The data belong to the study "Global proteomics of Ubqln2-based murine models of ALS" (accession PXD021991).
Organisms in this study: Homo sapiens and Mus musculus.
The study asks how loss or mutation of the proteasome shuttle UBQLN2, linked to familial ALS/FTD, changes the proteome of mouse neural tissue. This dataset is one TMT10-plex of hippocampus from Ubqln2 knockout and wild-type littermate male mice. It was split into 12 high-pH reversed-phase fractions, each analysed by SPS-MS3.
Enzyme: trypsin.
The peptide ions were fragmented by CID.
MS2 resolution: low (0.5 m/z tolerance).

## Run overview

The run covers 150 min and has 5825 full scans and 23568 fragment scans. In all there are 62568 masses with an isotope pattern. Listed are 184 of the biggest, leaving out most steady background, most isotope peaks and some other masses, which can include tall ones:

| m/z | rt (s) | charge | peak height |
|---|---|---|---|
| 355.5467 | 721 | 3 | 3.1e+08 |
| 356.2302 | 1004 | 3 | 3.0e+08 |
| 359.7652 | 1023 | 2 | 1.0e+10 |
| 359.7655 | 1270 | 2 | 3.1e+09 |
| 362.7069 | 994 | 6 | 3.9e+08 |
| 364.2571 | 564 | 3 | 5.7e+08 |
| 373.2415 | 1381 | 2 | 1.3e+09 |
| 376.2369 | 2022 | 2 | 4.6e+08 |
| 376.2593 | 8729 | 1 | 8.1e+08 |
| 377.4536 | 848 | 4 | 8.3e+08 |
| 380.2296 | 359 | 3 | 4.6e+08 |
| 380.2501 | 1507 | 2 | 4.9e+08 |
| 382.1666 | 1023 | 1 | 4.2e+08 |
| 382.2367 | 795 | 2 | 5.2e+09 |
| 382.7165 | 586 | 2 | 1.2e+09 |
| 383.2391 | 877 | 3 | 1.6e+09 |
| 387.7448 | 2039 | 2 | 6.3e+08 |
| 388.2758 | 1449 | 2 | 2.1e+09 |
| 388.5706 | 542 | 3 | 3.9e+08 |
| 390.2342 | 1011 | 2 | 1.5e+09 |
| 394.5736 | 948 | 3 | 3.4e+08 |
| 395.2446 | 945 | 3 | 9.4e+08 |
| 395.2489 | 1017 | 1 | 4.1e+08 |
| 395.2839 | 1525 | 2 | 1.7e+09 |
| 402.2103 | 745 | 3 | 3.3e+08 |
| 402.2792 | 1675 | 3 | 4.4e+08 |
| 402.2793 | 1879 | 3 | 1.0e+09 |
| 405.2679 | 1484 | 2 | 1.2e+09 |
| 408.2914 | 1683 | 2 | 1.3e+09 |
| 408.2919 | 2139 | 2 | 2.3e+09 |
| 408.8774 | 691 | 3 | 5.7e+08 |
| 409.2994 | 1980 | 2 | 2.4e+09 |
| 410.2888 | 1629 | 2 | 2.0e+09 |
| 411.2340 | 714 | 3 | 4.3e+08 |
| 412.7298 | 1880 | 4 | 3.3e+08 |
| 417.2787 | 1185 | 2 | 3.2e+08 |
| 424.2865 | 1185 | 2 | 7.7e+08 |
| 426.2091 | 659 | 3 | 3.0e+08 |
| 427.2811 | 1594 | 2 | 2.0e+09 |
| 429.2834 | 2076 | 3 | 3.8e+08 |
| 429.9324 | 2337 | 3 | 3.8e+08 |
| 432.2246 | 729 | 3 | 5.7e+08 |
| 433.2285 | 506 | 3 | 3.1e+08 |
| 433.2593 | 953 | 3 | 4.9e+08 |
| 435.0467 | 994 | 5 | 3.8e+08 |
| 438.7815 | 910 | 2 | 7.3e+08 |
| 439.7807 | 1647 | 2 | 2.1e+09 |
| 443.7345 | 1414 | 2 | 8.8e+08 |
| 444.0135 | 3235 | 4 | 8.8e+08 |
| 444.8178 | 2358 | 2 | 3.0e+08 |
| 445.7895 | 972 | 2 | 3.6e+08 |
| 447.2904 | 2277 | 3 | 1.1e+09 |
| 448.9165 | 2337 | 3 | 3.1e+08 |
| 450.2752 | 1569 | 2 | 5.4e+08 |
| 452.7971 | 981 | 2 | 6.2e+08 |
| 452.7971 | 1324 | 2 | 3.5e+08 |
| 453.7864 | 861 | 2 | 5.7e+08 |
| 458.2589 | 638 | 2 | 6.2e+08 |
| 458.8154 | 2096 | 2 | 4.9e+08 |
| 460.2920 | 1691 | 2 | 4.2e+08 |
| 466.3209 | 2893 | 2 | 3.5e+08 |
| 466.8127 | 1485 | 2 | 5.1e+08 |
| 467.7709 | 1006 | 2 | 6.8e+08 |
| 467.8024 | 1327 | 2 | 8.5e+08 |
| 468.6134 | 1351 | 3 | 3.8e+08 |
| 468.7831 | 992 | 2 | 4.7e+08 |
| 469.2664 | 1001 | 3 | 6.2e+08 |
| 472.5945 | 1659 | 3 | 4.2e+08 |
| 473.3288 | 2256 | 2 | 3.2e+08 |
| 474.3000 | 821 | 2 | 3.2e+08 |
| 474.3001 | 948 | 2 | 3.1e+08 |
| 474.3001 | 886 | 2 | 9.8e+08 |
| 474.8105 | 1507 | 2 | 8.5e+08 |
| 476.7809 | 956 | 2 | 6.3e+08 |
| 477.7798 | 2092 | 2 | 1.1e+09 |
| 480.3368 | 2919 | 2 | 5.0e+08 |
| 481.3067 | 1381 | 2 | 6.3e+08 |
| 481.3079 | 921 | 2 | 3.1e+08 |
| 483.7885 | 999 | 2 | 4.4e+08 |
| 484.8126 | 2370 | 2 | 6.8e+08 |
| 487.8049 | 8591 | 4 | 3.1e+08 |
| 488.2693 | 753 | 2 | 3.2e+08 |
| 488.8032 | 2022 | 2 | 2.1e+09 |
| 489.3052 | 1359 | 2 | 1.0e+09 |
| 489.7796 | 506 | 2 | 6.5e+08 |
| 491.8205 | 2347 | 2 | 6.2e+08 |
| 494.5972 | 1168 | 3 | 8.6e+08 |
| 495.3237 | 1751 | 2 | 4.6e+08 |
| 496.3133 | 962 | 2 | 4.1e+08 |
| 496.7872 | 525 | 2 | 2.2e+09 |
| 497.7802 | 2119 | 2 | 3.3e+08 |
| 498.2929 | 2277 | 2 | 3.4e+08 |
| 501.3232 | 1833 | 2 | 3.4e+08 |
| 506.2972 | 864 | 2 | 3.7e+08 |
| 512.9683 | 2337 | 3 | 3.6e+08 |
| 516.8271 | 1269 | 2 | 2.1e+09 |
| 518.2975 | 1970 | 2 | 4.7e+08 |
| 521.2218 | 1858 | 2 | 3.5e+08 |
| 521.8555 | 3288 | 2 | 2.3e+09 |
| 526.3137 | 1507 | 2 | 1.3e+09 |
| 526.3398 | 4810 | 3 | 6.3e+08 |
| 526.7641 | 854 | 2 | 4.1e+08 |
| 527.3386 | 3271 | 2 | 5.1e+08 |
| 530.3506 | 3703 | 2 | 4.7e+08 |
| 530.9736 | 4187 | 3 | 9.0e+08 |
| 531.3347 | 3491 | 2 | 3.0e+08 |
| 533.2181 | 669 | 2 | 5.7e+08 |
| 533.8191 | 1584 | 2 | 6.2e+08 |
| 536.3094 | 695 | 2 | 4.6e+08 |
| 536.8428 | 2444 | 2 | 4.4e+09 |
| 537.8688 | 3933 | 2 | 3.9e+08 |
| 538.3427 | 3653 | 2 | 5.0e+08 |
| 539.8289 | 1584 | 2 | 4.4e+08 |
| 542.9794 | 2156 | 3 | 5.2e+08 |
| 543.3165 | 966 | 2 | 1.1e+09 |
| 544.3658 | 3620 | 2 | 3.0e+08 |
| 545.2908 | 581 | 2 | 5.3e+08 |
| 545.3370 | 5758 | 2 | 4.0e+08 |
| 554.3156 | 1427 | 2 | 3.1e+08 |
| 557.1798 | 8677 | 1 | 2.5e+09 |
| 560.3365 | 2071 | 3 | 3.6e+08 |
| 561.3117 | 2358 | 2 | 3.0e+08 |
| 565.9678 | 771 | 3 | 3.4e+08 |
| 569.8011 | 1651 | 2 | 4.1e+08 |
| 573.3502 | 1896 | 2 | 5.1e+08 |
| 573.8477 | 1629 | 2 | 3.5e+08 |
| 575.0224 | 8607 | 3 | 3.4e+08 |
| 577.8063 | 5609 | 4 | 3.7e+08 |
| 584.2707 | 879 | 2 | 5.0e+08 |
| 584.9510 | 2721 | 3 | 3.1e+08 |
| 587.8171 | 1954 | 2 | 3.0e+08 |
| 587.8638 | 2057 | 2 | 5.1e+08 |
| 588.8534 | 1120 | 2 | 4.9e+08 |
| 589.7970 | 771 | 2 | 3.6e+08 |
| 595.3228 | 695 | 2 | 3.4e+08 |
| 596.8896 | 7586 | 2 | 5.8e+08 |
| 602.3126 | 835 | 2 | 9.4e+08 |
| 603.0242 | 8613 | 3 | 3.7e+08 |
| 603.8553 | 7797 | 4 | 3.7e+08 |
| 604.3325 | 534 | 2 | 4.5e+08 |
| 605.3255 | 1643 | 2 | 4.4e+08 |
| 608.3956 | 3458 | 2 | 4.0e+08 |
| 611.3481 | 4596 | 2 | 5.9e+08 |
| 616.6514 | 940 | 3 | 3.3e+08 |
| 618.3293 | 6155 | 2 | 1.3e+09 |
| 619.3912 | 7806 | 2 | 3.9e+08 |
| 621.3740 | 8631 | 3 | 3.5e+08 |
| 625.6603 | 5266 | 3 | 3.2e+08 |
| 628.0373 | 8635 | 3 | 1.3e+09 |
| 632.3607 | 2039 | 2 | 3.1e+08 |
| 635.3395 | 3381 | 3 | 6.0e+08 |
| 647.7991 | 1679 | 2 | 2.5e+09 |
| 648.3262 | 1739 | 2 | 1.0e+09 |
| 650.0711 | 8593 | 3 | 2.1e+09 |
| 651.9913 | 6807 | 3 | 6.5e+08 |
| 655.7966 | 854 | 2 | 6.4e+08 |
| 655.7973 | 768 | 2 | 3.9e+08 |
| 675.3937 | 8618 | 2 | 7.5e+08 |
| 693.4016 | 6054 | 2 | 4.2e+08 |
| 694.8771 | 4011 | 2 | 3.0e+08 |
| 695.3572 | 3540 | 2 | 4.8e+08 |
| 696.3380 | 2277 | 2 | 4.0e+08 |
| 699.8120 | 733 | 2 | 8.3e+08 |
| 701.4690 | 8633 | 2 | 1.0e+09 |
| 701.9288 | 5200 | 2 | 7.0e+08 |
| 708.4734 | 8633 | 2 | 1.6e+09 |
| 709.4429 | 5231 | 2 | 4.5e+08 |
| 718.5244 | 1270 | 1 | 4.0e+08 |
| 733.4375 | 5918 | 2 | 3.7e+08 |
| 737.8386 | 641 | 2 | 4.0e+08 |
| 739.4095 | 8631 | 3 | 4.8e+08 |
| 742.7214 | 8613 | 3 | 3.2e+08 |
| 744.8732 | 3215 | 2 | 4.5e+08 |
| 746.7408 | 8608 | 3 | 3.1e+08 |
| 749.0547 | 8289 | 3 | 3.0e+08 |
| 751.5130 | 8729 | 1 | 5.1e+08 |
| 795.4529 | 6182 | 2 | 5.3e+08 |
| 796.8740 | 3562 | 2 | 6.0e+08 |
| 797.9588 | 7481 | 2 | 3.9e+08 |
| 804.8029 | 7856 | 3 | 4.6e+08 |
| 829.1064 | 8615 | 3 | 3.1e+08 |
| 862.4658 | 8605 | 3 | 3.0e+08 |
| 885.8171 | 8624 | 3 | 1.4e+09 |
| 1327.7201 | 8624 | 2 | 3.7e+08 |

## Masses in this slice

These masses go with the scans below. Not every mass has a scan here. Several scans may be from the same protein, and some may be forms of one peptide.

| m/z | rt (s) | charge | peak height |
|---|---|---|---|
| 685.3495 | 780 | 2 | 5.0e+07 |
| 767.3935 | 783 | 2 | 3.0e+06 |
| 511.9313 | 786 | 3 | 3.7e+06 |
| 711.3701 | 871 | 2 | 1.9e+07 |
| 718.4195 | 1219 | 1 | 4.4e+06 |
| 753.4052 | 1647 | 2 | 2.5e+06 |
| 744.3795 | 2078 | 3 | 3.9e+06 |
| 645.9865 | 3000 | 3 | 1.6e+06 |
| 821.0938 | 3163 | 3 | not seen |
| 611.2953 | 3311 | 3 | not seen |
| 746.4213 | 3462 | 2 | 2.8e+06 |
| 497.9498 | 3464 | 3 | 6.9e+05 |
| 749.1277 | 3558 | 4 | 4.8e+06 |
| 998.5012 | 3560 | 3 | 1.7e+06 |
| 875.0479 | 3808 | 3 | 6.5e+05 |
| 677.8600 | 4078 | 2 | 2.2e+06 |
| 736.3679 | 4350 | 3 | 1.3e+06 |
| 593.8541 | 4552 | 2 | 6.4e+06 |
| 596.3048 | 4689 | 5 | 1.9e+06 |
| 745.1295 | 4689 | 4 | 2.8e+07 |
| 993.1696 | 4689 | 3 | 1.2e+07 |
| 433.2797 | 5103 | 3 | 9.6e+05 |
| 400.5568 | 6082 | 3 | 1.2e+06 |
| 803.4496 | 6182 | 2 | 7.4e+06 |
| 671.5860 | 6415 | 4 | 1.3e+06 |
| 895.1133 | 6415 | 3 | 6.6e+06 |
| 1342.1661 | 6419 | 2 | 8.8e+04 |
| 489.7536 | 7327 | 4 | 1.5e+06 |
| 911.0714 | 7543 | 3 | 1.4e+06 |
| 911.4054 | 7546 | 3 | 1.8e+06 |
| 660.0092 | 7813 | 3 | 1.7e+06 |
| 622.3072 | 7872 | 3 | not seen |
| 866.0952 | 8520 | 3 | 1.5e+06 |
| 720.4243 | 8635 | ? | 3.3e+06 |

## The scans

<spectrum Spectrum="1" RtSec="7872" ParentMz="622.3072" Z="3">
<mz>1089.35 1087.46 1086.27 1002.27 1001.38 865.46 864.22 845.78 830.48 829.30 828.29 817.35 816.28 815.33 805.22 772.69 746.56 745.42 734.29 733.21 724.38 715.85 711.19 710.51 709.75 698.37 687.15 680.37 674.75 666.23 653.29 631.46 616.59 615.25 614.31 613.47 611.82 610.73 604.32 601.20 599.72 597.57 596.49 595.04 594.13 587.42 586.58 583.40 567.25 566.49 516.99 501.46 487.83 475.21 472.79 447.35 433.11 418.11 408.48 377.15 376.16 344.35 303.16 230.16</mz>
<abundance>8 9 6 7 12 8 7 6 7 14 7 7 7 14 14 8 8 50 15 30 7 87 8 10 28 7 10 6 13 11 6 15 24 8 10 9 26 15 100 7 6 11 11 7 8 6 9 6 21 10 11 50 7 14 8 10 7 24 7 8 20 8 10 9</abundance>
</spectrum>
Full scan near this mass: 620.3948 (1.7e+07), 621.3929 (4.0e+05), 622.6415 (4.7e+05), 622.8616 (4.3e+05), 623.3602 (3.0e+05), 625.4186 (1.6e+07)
Possible peptides:
1) [TMT6plex]-SQLEQWMESVDQR, probability 0.99
Protein: Nesprin-1 (Syne1, Q6ZWR6)
Assignments: y2 = 303.16; y3 = 418.11; y7++ = 433.11; b6++ = 501.46; b7++ = 567.25; y5 = 604.32; parent-H2O+++ = 616.59; b8++ = 631.46; b9++ = 674.75; b4 = 687.15; y11++ = 711.19; b10-H2O++ or b10-NH3++ = 715.85; b10++ = 724.38; y6 = 733.21; y6 isotope = 734.29; b5 = 815.33; b5 isotope = 816.28; b12++ = 845.78; y7 = 864.22; b6 = 1001.38; b6 isotope = 1002.27

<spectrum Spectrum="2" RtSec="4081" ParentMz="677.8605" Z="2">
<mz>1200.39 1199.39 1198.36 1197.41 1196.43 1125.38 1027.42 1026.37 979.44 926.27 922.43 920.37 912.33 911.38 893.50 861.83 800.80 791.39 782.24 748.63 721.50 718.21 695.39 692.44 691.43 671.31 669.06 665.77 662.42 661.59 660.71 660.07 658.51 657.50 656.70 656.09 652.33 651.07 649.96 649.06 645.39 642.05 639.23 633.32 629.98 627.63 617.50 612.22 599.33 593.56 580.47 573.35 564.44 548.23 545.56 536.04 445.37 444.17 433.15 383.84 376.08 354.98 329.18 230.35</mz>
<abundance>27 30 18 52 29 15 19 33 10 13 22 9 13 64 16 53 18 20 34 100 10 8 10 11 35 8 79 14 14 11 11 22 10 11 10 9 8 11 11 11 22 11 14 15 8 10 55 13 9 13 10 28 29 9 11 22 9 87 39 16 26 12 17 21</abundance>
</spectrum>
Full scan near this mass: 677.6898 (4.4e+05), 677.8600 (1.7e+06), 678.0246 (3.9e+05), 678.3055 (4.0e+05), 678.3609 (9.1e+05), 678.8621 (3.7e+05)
Possible peptides:
1) [TMT6plex]-VDESMMGK[TMT6plex], probability 0.99
Protein: Nesprin-1 (Syne1, Q6ZWR6)
Assignments: b1 = 329.18; y1 = 376.08; y2 = 433.15; b2 = 444.17; b2 isotope = 445.37; y3 = 564.44; b3 = 573.35; b4 = 660.07; parent-H2O++ = 669.06; y4 = 695.39; y5 = 782.24; b5 = 791.39; y6 = 911.38; y6 isotope = 912.33; b6 = 922.43; b7 = 979.44; y7 = 1026.37; y7 isotope = 1027.42

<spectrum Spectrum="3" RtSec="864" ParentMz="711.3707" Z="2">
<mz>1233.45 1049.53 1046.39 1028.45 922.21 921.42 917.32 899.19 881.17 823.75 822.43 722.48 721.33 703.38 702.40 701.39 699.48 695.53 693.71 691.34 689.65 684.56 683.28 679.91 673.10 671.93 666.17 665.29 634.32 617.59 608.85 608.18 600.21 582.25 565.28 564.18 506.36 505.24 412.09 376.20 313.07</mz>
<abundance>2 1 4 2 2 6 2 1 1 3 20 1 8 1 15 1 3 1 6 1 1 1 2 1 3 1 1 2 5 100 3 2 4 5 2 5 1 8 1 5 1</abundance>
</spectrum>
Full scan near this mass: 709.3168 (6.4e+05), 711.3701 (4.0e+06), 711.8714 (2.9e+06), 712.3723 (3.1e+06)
Possible peptides:
1) STPSQVTSEEK[TMT6plex], probability 0.99
Protein: Microtubule-associated protein 1A (Map1a, Q9QYR6)
Assignments: y1 = 376.20; y2 = 505.24; y2 isotope = 506.36; b6-H2O = 582.25; b6 = 600.21; y9++ = 617.59; y3 = 634.32; b7-H2O = 683.28; parent-H2O++ = 702.40; y4 = 721.33; y4 isotope = 722.48; y5 = 822.43; b9 = 917.32; y6 = 921.42; b10 = 1046.39

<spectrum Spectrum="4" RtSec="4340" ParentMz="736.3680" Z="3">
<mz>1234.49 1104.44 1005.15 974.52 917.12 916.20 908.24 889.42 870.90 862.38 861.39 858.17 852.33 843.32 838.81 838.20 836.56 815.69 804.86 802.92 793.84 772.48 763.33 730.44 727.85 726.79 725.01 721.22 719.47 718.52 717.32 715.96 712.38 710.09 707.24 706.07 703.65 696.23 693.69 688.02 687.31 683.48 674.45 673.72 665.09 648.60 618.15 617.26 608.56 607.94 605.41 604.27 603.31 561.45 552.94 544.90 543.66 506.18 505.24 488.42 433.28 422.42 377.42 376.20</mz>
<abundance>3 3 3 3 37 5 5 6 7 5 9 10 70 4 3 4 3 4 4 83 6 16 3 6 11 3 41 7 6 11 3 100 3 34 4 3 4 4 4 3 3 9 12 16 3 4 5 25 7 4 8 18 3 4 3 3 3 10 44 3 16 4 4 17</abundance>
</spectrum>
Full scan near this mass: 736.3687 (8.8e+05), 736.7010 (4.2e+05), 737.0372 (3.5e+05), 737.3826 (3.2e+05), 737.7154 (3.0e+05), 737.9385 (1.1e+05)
Possible peptides:
1) [TMT6plex]-DHEDYNTELQEVEK[TMT6plex], probability 0.99
Protein: Nesprin-1 (Syne1, Q6ZWR6)
Assignments: y1 = 376.20; y2 = 505.24; y2 isotope = 506.18; y3 = 604.27; y3 isotope = 605.41; b8++ = 617.26; b9++ = 673.72; b12++ = 852.33; y5 = 861.39; y5 isotope = 862.38; b5 = 889.42; y6 = 974.52; b7 = 1104.44

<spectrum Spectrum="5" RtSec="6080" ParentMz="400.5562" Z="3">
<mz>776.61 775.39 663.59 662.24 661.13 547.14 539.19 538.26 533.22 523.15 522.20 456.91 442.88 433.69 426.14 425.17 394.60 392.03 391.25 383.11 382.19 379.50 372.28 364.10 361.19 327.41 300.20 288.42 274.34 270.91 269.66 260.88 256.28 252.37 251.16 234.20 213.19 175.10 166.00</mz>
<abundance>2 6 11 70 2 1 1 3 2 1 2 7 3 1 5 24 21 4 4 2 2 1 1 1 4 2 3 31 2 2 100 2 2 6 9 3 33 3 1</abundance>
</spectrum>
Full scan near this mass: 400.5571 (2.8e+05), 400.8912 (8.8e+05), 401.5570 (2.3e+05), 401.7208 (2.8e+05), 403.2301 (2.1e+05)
Possible peptides:
1) [TMT6plex]-MWDLHLR, probability 0.99
Protein: DmX-like protein 1 (Dmxl1, Q6PNC0)
Assignments: y1 = 175.10; y3++ = 213.19; y4++ = 269.66; y2 = 288.42; b1 = 361.19; parent-H2O+++ = 394.60; y3 = 425.17; y3 isotope = 426.14; b5++ = 456.91; y4 = 538.26; y4 isotope = 539.19; b3 = 662.24; b4 = 775.39

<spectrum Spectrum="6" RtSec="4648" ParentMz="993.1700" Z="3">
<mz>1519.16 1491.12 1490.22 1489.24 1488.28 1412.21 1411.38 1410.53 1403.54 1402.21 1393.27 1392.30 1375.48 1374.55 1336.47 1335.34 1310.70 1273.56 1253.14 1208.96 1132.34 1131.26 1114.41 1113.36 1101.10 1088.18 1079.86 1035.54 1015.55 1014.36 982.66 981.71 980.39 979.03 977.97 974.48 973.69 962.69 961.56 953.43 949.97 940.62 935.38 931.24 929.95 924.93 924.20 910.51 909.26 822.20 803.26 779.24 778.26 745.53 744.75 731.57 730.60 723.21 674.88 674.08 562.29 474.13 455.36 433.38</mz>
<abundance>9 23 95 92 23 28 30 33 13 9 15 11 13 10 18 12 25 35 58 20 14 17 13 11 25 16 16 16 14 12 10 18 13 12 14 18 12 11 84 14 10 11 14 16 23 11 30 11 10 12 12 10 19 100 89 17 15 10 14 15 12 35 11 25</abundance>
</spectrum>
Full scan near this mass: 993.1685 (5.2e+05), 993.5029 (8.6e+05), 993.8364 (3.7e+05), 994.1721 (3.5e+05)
Possible peptides:
1) [TMT6plex]-EDAEEQTVK[TMT6plex]PGPEEAMSEEGK[TMT6plex], probability 0.99
Protein: Microtubule-associated protein 1A (Map1a, Q9QYR6)
Assignments: y2 = 433.38; y6++ = 455.36; b2 = 474.13; y3 = 562.29; b4 = 674.08; b9++ = 744.75; y12++ = 745.53; y5 = 778.26; y5 isotope = 779.24; b5 = 803.26; b11++ = 822.20; y6 = 909.26; y13++ = 924.20; b6 = 931.24; b13++ = 935.38; y14++ = 973.69; y7 = 980.39; b7-H2O = 1014.36; y16++ = 1088.18; b8-H2O = 1113.36; b8-NH3 = 1114.41; b8 = 1131.26; b8 isotope = 1132.34; b19++ = 1273.56; y10 = 1335.34

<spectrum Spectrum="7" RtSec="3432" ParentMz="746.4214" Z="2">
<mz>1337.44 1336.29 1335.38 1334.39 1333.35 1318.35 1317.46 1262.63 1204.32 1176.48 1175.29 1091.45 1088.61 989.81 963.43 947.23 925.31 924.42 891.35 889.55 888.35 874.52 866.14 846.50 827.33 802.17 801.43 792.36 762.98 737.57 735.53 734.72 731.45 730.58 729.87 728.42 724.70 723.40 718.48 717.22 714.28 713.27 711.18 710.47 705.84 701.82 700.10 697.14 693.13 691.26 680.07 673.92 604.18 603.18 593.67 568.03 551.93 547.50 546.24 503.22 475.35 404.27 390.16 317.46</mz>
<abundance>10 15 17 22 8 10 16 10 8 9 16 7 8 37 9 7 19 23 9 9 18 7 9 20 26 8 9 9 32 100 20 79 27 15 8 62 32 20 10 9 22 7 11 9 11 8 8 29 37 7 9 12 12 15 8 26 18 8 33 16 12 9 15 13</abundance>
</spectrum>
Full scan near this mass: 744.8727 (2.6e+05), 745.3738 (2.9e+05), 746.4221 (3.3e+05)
Possible peptides:
1) [TMT6plex]-SSVTSTGNQLLR, probability 0.99
Protein: Nesprin-1 (Syne1, Q6ZWR6)
Assignments: b2 = 404.27; a3 = 475.35; b3 = 503.22; b5 = 691.26; y6 = 700.10; parent-H2O++ = 737.57; b6 = 792.36; y7 = 801.43; y8 = 888.35; y8 isotope = 889.55; b8 = 963.43; y9 = 989.81; y10 = 1088.61; b9 = 1091.45; y11 = 1175.29; y11 isotope = 1176.48; b10 = 1204.32; b11 = 1317.46; b11 isotope = 1318.35

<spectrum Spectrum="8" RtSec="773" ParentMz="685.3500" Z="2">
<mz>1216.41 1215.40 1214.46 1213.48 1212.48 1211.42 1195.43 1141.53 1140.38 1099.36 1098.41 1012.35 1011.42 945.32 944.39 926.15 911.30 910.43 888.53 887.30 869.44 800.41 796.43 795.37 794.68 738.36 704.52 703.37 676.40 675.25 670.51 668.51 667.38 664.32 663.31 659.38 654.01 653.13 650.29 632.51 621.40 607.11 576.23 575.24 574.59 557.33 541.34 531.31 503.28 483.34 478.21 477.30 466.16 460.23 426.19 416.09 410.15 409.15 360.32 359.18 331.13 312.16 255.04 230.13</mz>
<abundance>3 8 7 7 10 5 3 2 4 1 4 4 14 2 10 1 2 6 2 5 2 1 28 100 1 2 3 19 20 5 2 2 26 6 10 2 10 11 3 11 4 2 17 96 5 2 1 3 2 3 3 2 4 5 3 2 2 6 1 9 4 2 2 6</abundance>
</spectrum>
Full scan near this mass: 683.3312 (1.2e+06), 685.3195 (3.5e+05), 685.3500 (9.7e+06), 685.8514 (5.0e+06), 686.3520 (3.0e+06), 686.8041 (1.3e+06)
Possible peptides:
1) [TMT6plex]-ETDGAPSGPGPR, probability 0.99
Protein: Centriole, cilia and spindle-associated protein (Ccsap, Q8QZT2)
Assignments: y2-NH3 = 255.04; y3-NH3 = 312.16; a1 = 331.13; b1 = 359.18; b1 isotope = 360.32; y4-NH3 = 409.15; y4-NH3 isotope = 410.15; y4 = 426.19; b2 = 460.23; y5-NH3 = 466.16; y5 = 483.34; b3-H2O = 557.33; b3 = 575.24; b3 isotope = 576.23; y7-NH3 = 650.29; y7 = 667.38; y7 isotope = 668.51; a5 = 675.25; parent-H2O++ = 676.40; b5 = 703.37; b5 isotope = 704.52; y8 = 738.36; y9 = 795.37; y9 isotope = 796.43; b6 = 800.41; b7-H2O = 869.44; b7 = 887.30; y10 = 910.43; y10 isotope = 911.30; b8 = 944.39; b8 isotope = 945.32; y11 = 1011.42; y11 isotope = 1012.35; b10 = 1098.41; b10 isotope = 1099.36; b11 = 1195.43

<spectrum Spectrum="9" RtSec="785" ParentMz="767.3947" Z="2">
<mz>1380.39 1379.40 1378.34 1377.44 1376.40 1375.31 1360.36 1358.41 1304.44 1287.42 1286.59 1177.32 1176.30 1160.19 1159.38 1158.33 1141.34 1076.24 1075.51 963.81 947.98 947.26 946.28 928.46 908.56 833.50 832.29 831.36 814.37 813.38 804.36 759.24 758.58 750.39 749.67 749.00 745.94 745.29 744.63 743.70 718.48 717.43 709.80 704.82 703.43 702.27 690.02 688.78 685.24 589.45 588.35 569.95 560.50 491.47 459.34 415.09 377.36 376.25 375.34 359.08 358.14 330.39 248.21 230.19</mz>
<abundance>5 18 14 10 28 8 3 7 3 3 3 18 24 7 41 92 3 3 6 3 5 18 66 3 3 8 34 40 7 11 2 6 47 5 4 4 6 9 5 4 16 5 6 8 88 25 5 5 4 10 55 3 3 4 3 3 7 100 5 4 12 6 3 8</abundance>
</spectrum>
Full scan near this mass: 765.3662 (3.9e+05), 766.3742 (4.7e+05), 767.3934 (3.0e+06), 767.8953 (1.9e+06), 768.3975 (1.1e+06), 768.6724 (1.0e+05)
Possible peptides:
1) [TMT6plex]-QTEDENPDK[TMT6plex], probability 0.99
Protein: DmX-like protein 1 (Dmxl1, Q6PNC0)
Assignments: b1 = 358.14; y1 = 376.25; y1 isotope = 377.36; b2 = 459.34; y3 or b3 = 588.35; y4 = 702.27; b4 = 703.43; parent-H2O++ = 758.58; a5 = 804.36; y5-H2O = 813.38; y5 = 831.36; y6 = 946.28; y6 isotope = 947.26; y7 = 1075.51; b8-NH3 = 1141.34; b8 = 1158.33; b8 isotope = 1159.38; y8 = 1176.30; y8 isotope = 1177.32

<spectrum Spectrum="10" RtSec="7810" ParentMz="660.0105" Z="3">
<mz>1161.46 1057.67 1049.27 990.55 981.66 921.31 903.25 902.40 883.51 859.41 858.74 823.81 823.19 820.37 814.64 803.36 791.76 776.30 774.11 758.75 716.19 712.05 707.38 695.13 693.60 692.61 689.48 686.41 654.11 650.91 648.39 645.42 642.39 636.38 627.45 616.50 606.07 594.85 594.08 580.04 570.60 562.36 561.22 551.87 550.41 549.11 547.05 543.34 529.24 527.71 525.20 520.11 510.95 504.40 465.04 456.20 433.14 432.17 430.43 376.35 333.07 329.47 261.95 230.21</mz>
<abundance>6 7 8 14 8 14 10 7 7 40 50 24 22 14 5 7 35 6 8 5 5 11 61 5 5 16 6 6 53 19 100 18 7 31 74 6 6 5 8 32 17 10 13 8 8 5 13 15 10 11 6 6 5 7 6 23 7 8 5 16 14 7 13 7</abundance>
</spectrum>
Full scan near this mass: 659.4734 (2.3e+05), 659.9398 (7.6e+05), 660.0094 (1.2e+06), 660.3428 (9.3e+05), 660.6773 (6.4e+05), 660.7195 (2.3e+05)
Possible peptides:
1) [TMT6plex]-EGILDTAQTIC[Carbamidomethyl]DVASR, probability 0.99
Protein: Autophagy-related protein 2 homolog A (Atg2a, Q6P4T0)
Assignments: y2 = 261.95; y3 = 333.07; y4 = 432.17; y9++ = 525.20; b3 or b8++ = 529.24; y5 = 547.05; y10++ = 561.22; b9++ = 580.04; b10-H2O++ = 627.45; b10++ = 636.38; b4 = 642.39; parent-H2O+++ = 654.11; y6 or b11-H2O++ = 707.38; y7-NH3 = 803.36; y7 = 820.37; b13++ = 823.81; b14++ = 858.74; b15++ = 902.40; y8 = 921.31; y9 = 1049.27

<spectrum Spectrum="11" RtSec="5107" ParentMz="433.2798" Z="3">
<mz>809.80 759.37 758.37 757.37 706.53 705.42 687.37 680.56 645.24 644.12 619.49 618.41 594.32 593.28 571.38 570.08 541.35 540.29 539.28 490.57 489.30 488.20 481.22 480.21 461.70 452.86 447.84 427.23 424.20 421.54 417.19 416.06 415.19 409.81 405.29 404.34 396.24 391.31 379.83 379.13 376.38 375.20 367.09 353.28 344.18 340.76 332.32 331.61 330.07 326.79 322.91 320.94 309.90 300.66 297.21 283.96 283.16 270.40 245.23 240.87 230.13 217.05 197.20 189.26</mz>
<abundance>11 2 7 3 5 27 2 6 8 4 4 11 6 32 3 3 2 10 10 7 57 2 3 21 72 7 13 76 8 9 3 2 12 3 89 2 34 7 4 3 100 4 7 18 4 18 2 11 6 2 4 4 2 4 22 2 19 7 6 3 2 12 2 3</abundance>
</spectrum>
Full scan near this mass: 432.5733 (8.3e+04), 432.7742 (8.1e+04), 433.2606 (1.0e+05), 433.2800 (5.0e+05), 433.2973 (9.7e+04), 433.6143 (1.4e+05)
Possible peptides:
1) [TMT6plex]-HLLSELK[TMT6plex], probability 0.95
Protein: Nesprin-1 (Syne1, Q6ZWR6) (or a close relative)
Assignments: b3++ = 297.21; b4-H2O++ = 331.61; b4++ = 340.76; y4++ = 353.28; b1 = 367.09; y1 = 376.38; b5-H2O++ = 396.24; b5++ = 405.29; y5++ = 409.81; parent-H2O+++ = 427.23; b6++ = 461.70; b2 = 480.21; b2 isotope = 481.22; y2 = 489.30; b3 = 593.28; b3 isotope = 594.32; y3 = 618.41; y3 isotope = 619.49; b4 = 680.56; y4 = 705.42; y4 isotope = 706.53

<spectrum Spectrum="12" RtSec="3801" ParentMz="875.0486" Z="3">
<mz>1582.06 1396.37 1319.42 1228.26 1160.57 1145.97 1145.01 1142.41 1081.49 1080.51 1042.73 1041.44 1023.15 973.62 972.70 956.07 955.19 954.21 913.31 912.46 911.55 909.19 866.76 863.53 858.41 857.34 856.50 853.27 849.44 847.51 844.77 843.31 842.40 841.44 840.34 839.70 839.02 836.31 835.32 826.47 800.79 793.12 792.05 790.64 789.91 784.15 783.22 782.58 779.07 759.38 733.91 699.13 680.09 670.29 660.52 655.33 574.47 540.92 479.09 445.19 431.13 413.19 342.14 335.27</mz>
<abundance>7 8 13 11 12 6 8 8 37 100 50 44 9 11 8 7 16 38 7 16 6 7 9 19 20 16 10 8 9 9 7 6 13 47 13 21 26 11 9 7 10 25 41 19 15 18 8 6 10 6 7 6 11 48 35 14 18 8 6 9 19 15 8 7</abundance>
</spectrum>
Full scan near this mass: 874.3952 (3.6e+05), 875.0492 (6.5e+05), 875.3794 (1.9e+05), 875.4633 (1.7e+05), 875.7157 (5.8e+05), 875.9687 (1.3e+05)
Possible peptides:
1) [TMT6plex]-SQPLEQEPEEC[Carbamidomethyl]INC[Carbamidomethyl]TDEC[Carbamidomethyl]R, probability 0.99
Protein: Protocadherin 17 (Pcdh17, Q5HZI5)
Assignments: y2 = 335.27; b2 = 445.19; b4 = 655.33; y5 = 680.09; b11++ = 779.07; y12-NH3++ or y12-H2O++ = 783.22; y12++ = 792.05; b12-H2O++ = 826.47; b12++ = 835.32; y6 = 840.34; y13++ = 856.50; b6 = 912.46; b6 isotope = 913.31; y7 = 954.21; y7 isotope = 955.19; b15++ = 1023.15; b7 or y16++ = 1041.44; b16++ = 1080.51

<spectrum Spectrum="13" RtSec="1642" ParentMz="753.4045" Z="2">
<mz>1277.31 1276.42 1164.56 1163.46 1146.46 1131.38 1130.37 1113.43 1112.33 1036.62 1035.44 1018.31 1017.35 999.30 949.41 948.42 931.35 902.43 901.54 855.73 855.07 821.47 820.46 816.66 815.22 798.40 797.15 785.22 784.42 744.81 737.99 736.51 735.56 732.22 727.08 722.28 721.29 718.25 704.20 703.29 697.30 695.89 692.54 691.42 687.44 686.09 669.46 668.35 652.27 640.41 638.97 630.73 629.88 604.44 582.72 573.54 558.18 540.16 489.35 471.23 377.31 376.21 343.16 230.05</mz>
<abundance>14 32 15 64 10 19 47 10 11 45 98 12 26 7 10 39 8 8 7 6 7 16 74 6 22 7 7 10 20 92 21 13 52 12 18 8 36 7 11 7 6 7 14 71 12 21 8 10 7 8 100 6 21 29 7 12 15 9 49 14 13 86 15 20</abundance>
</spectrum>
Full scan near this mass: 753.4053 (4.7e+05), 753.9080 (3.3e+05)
Possible peptides:
1) TQIQSQESDLK[TMT6plex], probability 0.99
Protein: Epidermal growth factor receptor substrate 15-like 1 (Eps15l1, Q60902)
Assignments: b2 = 230.05; b3 = 343.16; y1 = 376.21; y1 isotope = 377.31; b4 = 471.23; y2 = 489.35; b5-H2O = 540.16; b5 = 558.18; y3 = 604.44; y9-H2O++ = 629.88; y9++ = 638.97; b6-H2O = 668.35; b6 = 686.09; y4 = 691.42; y4 isotope = 692.54; b7-H2O = 797.15; b7 = 815.22; y5 = 820.46; y5 isotope = 821.47; b8 = 902.43; y6-NH3 = 931.35; y6 = 948.42; y6 isotope = 949.41; b9-H2O = 999.30; b9 = 1017.35; b9 isotope = 1018.31; y7 = 1035.44; y7 isotope = 1036.62; b10-H2O = 1112.33; b10 = 1130.37; b10 isotope = 1131.38; y8-NH3 = 1146.46; y8 = 1163.46; y8 isotope = 1164.56; y9 = 1276.42; y9 isotope = 1277.31

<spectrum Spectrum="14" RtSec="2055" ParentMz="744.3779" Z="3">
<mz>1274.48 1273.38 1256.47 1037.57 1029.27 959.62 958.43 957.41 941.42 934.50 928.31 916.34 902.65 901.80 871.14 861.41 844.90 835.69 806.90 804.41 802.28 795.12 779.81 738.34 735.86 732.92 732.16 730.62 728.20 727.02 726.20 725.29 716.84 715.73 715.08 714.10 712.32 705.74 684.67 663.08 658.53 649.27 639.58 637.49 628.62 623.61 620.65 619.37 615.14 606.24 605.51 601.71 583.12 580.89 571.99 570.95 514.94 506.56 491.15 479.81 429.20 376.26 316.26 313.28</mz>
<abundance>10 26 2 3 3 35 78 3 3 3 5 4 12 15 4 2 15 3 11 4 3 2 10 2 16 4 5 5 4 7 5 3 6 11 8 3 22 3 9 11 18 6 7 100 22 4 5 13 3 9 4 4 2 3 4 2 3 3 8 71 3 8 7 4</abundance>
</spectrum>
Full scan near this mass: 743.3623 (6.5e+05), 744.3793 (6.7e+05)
Possible peptides:
1) DEALDEENK[TMT6plex]PGGQQDK[TMT6plex], probability 0.99
Protein: Microtubule-associated protein 1A (Map1a, Q9QYR6)
Assignments: b3 = 316.26; y1 = 376.26; b4 = 429.20; y7++ = 479.81; y2 = 491.15; y3 = 619.37; b9-H2O++ or b9-NH3++ = 628.62; b9++ = 637.49; y8++ = 658.53; y14+++ = 663.08; y9++ = 715.73; y10++ = 779.81; b7 = 802.28; y5 = 804.41; b13++ = 806.90; y11++ = 844.90; y6 = 861.41; b14++ = 871.14; y12++ = 901.80; b8 = 916.34; b15++ = 928.31; y7-NH3 = 941.42; y7 = 958.43; y7 isotope = 959.62; b9 = 1273.38; b9 isotope = 1274.48

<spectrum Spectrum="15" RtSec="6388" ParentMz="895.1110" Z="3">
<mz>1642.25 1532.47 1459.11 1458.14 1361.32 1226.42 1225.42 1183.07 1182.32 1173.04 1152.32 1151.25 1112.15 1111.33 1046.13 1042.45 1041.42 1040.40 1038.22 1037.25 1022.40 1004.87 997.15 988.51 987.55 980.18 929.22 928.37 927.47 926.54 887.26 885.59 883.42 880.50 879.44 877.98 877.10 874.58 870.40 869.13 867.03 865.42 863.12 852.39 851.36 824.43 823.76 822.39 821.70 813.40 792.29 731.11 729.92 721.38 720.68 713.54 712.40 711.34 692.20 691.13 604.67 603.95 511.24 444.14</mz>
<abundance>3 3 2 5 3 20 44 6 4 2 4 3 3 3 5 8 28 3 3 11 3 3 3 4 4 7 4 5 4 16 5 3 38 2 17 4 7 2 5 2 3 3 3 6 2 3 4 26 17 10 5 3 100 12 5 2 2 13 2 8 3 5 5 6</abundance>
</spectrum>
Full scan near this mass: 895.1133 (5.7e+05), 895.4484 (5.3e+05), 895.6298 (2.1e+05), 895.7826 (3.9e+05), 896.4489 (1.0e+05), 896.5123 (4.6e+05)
Possible peptides:
1) [TMT6plex]-APISLSQDPSPPLNGSTTSC[Carbamidomethyl]GPDR, probability 0.99
Protein: Microtubule-associated protein 1A (Map1a, Q9QYR6)
Assignments: y4 = 444.14; b3 = 511.24; y6 = 691.13; y6 isotope = 692.20; b5 = 711.34; b5 isotope = 712.40; y14++ = 729.92; y7 = 792.29; y16++ = 821.70; b14++ = 823.76; b15++ = 852.39; y17++ = 879.44; b7 = 926.54; b7 isotope = 927.47; y9 = 980.18; y10 = 1037.25; y10 isotope = 1038.22; b19++ = 1040.40; b8 = 1041.42; b8 isotope = 1042.45; y11 = 1151.25; b10 = 1225.42; b10 isotope = 1226.42

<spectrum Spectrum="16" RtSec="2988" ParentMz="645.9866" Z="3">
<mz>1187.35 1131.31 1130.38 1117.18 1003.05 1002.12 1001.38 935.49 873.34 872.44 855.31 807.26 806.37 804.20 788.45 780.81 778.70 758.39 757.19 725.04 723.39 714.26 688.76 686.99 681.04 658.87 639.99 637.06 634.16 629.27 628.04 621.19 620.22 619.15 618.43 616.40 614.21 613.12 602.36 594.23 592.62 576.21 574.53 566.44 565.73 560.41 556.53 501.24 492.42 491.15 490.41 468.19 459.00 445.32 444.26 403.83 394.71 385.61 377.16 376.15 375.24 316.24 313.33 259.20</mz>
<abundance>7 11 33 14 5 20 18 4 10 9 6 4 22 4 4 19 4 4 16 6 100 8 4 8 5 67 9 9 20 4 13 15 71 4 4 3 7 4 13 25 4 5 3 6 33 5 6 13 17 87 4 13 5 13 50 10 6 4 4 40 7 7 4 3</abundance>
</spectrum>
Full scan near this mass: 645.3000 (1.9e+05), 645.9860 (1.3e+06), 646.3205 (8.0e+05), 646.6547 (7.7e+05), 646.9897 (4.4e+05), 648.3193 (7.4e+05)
Possible peptides:
1) [TMT6plex]-TLPSEDEEGEEDK[TMT6plex], probability 0.99
Protein: Nesprin-1 (Syne1, Q6ZWR6)
Assignments: y4++ = 375.24; y1 = 376.15; y1 isotope = 377.16; y5++ = 403.83; b2 = 444.26; b2 isotope = 445.32; y6++ = 468.19; y2 = 491.15; b7-H2O++ = 492.42; b7++ = 501.24; b8++ = 565.73; b9++ = 594.23; y3 = 620.22; y3 isotope = 621.19; parent-H2O+++ = 639.99; b10++ = 658.87; b11-H2O++ = 714.26; b11++ = 723.39; b5 = 757.19; b12++ = 780.81; y5 = 806.37; y5 isotope = 807.26; b6 = 872.44; b7 = 1001.38; b8 = 1130.38; b8 isotope = 1131.31; b9 = 1187.35

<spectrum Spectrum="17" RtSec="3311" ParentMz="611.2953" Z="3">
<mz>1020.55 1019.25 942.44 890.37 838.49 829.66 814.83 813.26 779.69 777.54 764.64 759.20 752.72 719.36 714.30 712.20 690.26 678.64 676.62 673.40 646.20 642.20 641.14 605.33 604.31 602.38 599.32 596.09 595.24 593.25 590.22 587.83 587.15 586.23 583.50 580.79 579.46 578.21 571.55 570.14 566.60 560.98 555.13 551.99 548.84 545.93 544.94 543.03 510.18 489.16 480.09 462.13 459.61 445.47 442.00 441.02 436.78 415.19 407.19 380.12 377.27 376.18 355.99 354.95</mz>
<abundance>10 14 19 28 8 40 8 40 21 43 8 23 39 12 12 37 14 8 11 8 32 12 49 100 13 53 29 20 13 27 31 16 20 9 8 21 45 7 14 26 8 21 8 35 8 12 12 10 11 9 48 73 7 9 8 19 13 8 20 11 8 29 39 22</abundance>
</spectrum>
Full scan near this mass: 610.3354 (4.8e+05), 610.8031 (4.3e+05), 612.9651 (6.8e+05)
Possible peptides:
1) [TMT6plex]-MAEESLETAAEHER, probability 0.99
Protein: Exocyst complex component 6B (Exoc6b, A6H5Z3)
Assignments: y7++ = 407.19; y3 = 441.02; y3 isotope = 442.00; b7++ = 510.18; y4 = 570.14; b9-H2O++ = 587.15; b9++ = 596.09; parent-H2O+++ = 605.33; y5 = 641.14; y5 isotope = 642.20; b4 = 690.26; y6 = 712.20; b5-H2O = 759.20; b12++ = 764.64; y7 = 813.26; b13++ = 829.66; b6 = 890.37; y8 = 942.44

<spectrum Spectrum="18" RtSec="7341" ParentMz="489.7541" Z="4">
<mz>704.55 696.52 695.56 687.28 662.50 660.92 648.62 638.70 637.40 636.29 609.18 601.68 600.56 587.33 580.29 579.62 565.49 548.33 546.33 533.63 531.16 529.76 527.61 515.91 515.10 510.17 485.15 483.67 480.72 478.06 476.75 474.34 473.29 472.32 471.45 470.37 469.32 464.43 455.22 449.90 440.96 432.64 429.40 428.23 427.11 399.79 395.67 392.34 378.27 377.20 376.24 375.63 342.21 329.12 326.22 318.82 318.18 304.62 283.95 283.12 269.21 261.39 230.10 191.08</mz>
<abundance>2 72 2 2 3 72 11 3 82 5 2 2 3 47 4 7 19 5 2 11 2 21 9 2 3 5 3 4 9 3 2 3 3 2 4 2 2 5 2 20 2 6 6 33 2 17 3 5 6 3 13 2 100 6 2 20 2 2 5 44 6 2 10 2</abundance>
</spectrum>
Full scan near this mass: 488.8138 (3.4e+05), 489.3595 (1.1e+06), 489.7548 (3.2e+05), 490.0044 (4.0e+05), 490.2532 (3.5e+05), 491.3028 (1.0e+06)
Possible peptides:
1) [TMT6plex]-VVHAFDMEDLGDK[TMT6plex] plus a sodium ion in place of a proton (+21.982 Da), site not determined, probability 0.90
Protein: CDGSH iron-sulfur domain-containing protein 1 (Cisd1, Q91WS0)
Assignments: b3++ = 283.12; b4++ = 318.82; b1 = 329.12; y1 = 376.24; y1 isotope = 377.20; y5++ = 399.79; b2 = 428.23; b2 isotope = 429.40; b6++ = 449.90; y7++ = 529.76; y3 = 548.33; y8++ = 587.33; b4 = 636.29; b9++ = 648.62; y9++ = 660.92; y10++ = 696.52

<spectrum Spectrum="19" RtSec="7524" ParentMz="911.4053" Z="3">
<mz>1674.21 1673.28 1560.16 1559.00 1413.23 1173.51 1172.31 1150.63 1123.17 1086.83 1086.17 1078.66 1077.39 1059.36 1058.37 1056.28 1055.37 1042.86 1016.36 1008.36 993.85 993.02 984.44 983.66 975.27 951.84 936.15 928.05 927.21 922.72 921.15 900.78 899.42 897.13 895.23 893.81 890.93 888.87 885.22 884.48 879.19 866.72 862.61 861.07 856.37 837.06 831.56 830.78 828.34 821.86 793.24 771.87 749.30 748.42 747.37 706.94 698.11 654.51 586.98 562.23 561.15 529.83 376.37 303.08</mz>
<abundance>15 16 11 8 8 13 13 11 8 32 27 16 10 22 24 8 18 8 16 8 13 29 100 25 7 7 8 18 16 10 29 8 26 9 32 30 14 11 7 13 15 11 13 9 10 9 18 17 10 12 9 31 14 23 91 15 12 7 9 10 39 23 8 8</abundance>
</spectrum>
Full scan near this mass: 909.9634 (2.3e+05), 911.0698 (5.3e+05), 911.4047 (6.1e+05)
Possible peptides:
1) [TMT6plex]-GDEDFQSDSDSFNPTLWEEQR with an M+1 precursor, probability 0.90
Protein: Leucine-rich repeat-containing protein 7 (Lrrc7, Q80TE7)
Assignments: y2 = 303.08; y8++ = 529.83; y4 = 561.15; y4 isotope = 562.23; y9++ = 586.98; b11++ = 706.94; y5 = 747.37; y5 isotope = 748.42; b5 = 793.24; b13-H2O++ = 828.34; b13++ = 837.06; y14++ = 862.61; b6 = 921.15; b15-H2O++ = 927.21; b15++ = 936.15; b16++ = 993.02; b7 = 1008.36; y8 = 1058.37; b17++ = 1086.17; b8 = 1123.17; b18++ = 1150.63; y9 = 1172.31

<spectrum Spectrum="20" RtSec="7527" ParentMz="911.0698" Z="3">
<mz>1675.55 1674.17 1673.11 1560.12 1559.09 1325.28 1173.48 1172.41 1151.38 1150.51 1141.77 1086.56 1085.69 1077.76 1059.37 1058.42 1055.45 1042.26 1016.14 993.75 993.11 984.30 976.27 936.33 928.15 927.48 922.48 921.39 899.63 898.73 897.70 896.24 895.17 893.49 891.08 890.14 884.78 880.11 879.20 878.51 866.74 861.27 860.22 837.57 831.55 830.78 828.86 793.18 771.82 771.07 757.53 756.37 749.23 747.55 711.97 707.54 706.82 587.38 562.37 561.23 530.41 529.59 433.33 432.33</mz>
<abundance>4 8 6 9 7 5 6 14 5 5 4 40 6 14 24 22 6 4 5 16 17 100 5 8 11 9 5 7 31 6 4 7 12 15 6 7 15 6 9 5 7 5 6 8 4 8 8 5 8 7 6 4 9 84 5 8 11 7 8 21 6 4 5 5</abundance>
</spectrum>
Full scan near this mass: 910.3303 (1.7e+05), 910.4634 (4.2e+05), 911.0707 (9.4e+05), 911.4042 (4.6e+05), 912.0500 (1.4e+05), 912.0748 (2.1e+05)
Possible peptides:
1) [TMT6plex]-GDEDFQSDSDSFNPTLWEEQR, probability 0.90
Protein: Leucine-rich repeat-containing protein 7 (Lrrc7, Q80TE7)
Assignments: y3 = 432.33; y4 = 561.23; y4 isotope = 562.37; b11++ = 706.82; y5 = 747.55; b5 = 793.18; b13++ = 837.57; y6 = 860.22; a6 = 893.49; b6 = 921.39; b15-H2O++ = 927.48; b15++ = 936.33; b16-H2O++ = 984.30; b16++ = 993.11; y8 = 1058.42; b18++ = 1150.51; y9 = 1172.41; y9 isotope = 1173.48

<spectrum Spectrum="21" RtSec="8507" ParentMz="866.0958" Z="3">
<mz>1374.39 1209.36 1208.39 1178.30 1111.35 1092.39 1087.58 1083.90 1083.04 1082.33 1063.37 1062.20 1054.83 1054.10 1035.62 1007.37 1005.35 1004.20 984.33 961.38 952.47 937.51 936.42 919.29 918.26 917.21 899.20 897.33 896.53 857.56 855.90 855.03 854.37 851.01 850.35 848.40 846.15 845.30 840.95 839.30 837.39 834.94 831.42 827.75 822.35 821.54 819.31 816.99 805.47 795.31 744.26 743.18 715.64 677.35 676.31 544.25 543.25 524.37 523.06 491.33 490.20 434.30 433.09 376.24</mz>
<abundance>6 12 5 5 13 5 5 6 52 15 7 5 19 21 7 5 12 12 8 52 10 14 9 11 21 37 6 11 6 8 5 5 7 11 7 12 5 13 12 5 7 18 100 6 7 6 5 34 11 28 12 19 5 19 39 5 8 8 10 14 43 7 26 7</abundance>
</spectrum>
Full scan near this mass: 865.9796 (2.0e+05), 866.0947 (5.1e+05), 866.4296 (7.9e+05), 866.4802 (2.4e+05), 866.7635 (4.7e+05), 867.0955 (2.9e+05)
Possible peptides:
1) [TMT6plex]-SPESLSSPAM[Oxidation]EDLAMEWGGK[TMT6plex], probability 0.95
Protein: Microtubule-associated protein 1A (Map1a, Q9QYR6)
Assignments: y1 = 376.24; y2 = 433.09; y3 = 490.20; y3 isotope = 491.33; b3 = 543.25; y4 = 676.31; y4 isotope = 677.35; b5 = 743.18; b13++ = 795.31; y5 = 805.47; b15++ = 896.53; b7-H2O = 899.20; b7 = 917.21; b7 isotope = 918.26; y6 = 936.42; b16++ = 961.38; y7 = 1007.37; b17++ = 1054.10; b18++ = 1082.33; b19++ = 1111.35

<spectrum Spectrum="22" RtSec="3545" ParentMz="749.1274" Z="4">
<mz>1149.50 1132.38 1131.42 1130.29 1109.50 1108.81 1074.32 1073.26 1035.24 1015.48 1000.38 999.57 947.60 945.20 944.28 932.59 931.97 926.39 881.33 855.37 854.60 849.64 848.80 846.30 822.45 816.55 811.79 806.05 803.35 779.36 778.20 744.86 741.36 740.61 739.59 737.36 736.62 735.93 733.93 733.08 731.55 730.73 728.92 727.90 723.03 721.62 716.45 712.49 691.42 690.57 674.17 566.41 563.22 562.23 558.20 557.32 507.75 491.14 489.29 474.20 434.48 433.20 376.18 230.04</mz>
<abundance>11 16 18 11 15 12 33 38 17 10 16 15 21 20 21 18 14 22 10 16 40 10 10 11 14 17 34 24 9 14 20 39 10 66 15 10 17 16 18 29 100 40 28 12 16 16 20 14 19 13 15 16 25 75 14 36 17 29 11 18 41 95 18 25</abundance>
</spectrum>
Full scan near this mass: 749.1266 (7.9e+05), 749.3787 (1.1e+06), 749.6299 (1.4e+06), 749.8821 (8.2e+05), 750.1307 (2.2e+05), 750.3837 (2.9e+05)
Relative to scan 6, this peptide measures about 15.99 Da heavier. Shared peaks include scan 6's b2, b4, b5, b8, y2, y3 and y5. Shifted by that mass, divided by the ion's charge: that scan's y13++ to 931.97.
Possible peptides:
1) [TMT6plex]-EDAEEQTVK[TMT6plex]PGPEEAM[Oxidation]SEEGK[TMT6plex], probability 0.99
Protein: Microtubule-associated protein 1A (Map1a, Q9QYR6)
Assignments: y1 = 376.18; y2 = 433.20; b2 = 474.20; y3 = 562.23; y3 isotope = 563.22; b4 = 674.17; y4 = 691.42; y5 = 778.20; b5 = 803.35; y13++ = 931.97; b14++ = 999.57; b15++ = 1035.24; b16++ = 1108.81; b8 = 1131.42; b8 isotope = 1132.38

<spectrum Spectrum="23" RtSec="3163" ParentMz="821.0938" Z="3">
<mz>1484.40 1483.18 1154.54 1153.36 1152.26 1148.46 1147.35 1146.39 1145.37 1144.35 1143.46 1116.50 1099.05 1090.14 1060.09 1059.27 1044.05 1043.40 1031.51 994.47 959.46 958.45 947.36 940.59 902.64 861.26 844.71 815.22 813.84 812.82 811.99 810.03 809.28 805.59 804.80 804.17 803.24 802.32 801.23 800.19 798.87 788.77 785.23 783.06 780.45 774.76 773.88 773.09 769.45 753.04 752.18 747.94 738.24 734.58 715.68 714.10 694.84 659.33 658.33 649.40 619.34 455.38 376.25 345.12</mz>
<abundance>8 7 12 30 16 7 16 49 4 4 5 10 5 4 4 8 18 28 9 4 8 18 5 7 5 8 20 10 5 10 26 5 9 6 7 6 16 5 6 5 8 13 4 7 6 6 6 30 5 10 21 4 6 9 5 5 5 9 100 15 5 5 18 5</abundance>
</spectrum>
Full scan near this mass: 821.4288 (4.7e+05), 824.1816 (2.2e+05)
Against scan 14, the neutral mass is about 230.15 Da heavier. Recurring here: scan 14's y1, y3, y7 and y11++. Shifted by that mass, divided by the ion's charge: that scan's b8 to 1146.39, b9++ to 752.18, b15++ to 1043.40.
Possible peptides:
1) [TMT6plex]-DEALDEEN[Deamidated]K[TMT6plex]PGGQQDK[TMT6plex], probability 0.90
2) [TMT6plex]-DEALDEENK[TMT6plex]PGGQ[Deamidated]QDK[TMT6plex], probability 0.05
The peaks do not settle the modification site.
Protein: Microtubule-associated protein 1A (Map1a, Q9QYR6)
Assignments, taking the likeliest candidate: b1 = 345.12; y1 = 376.25; y3 = 619.34; y8-H2O++ = 649.40; b4 or y8++ = 658.33; b9++ = 752.18; y10++ = 780.45; parent-H2O+++ = 815.22; y11++ = 844.71; y12++ = 902.64; y7 = 958.45; y7 isotope = 959.46; y14++ = 994.47; b7 = 1031.51; b15++ = 1043.40; y15++ = 1059.27; b8 = 1146.39; b8 isotope = 1147.35

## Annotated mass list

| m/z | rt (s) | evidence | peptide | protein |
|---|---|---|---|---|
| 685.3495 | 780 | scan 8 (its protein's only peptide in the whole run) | [TMT6plex]-ETDGAPSGPGPR | Ccsap (rests on one peptide) |
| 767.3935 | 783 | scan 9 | [TMT6plex]-QTEDENPDK[TMT6plex] | Dmxl1 |
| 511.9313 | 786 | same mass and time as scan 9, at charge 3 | [TMT6plex]-QTEDENPDK[TMT6plex] | Dmxl1 |
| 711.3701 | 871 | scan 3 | STPSQVTSEEK[TMT6plex] | Map1a |
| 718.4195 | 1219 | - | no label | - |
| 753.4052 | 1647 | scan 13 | TQIQSQESDLK[TMT6plex] | Eps15l1 |
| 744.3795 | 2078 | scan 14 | DEALDEENK[TMT6plex]PGGQQDK[TMT6plex] | Map1a |
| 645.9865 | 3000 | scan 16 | [TMT6plex]-TLPSEDEEGEEDK[TMT6plex] | Syne1 |
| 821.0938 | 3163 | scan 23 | [TMT6plex]-DEALDEEN[Deamidated]K[TMT6plex]PGGQQDK[TMT6plex] (site uncertain) | Map1a |
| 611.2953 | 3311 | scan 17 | [TMT6plex]-MAEESLETAAEHER | Exoc6b |
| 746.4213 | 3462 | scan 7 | [TMT6plex]-SSVTSTGNQLLR | Syne1 |
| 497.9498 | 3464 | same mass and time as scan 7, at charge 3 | [TMT6plex]-SSVTSTGNQLLR | Syne1 |
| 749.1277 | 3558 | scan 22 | [TMT6plex]-EDAEEQTVK[TMT6plex]PGPEEAM[Oxidation]SEEGK[TMT6plex] | Map1a |
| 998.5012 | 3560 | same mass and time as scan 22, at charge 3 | [TMT6plex]-EDAEEQTVK[TMT6plex]PGPEEAM[Oxidation]SEEGK[TMT6plex] | Map1a |
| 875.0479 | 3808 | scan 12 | [TMT6plex]-SQPLEQEPEEC[Carbamidomethyl]INC[Carbamidomethyl]TDEC[Carbamidomethyl]R | Pcdh17 |
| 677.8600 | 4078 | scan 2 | [TMT6plex]-VDESMMGK[TMT6plex] | Syne1 |
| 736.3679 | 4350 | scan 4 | [TMT6plex]-DHEDYNTELQEVEK[TMT6plex] | Syne1 |
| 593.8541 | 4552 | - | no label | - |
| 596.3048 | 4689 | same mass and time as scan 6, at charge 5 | [TMT6plex]-EDAEEQTVK[TMT6plex]PGPEEAMSEEGK[TMT6plex] | Map1a |
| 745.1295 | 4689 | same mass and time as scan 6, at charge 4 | [TMT6plex]-EDAEEQTVK[TMT6plex]PGPEEAMSEEGK[TMT6plex] | Map1a |
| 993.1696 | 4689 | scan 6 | [TMT6plex]-EDAEEQTVK[TMT6plex]PGPEEAMSEEGK[TMT6plex] | Map1a |
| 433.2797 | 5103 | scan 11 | [TMT6plex]-HLLSELK[TMT6plex] | Syne1 (or a close relative) |
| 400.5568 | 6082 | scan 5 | [TMT6plex]-MWDLHLR | Dmxl1 |
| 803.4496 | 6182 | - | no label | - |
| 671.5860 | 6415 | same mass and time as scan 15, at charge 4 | [TMT6plex]-APISLSQDPSPPLNGSTTSC[Carbamidomethyl]GPDR | Map1a |
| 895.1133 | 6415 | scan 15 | [TMT6plex]-APISLSQDPSPPLNGSTTSC[Carbamidomethyl]GPDR | Map1a |
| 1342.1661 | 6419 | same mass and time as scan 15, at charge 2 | [TMT6plex]-APISLSQDPSPPLNGSTTSC[Carbamidomethyl]GPDR | Map1a |
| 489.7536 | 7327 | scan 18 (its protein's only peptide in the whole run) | [TMT6plex]-VVHAFDMEDLGDK[TMT6plex] with a sodium ion in place of a proton (+21.982 Da) (unlocalised) | Cisd1 (rests on one peptide) |
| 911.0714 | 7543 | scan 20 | [TMT6plex]-GDEDFQSDSDSFNPTLWEEQR | Lrrc7 |
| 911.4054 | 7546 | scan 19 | [TMT6plex]-GDEDFQSDSDSFNPTLWEEQR with an M+1 precursor | Lrrc7 |
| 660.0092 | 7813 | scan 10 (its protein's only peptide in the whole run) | [TMT6plex]-EGILDTAQTIC[Carbamidomethyl]DVASR | Atg2a (rests on one peptide) |
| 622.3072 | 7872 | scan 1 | [TMT6plex]-SQLEQWMESVDQR | Syne1 |
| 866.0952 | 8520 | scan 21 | [TMT6plex]-SPESLSSPAM[Oxidation]EDLAMEWGGK[TMT6plex] | Map1a |
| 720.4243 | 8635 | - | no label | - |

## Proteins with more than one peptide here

- Scans 1, 2, 4, 7, 11 and 16: 6 peptides of Nesprin-1 (Syne1, Q6ZWR6). These scans cover residues 2149-2155, 2741-2753, 3736-3743, 3921-3934, 6860-6871 and 8305-8317 of its 8799 residues. 1 of the peptides could also come from a close relative.
- Scans 3, 6, 14, 15, 21, 22 and 23: 5 peptides of Microtubule-associated protein 1A (Map1a, Q9QYR6). These scans cover residues 1036-1056, 1310-1329, 1376-1391, 2039-2062 and 2623-2633 of its 2776 residues.
- Scans 5 and 9: 2 peptides of DmX-like protein 1 (Dmxl1, Q6PNC0). These scans cover residues 141-149 and 882-888 of its 3013 residues.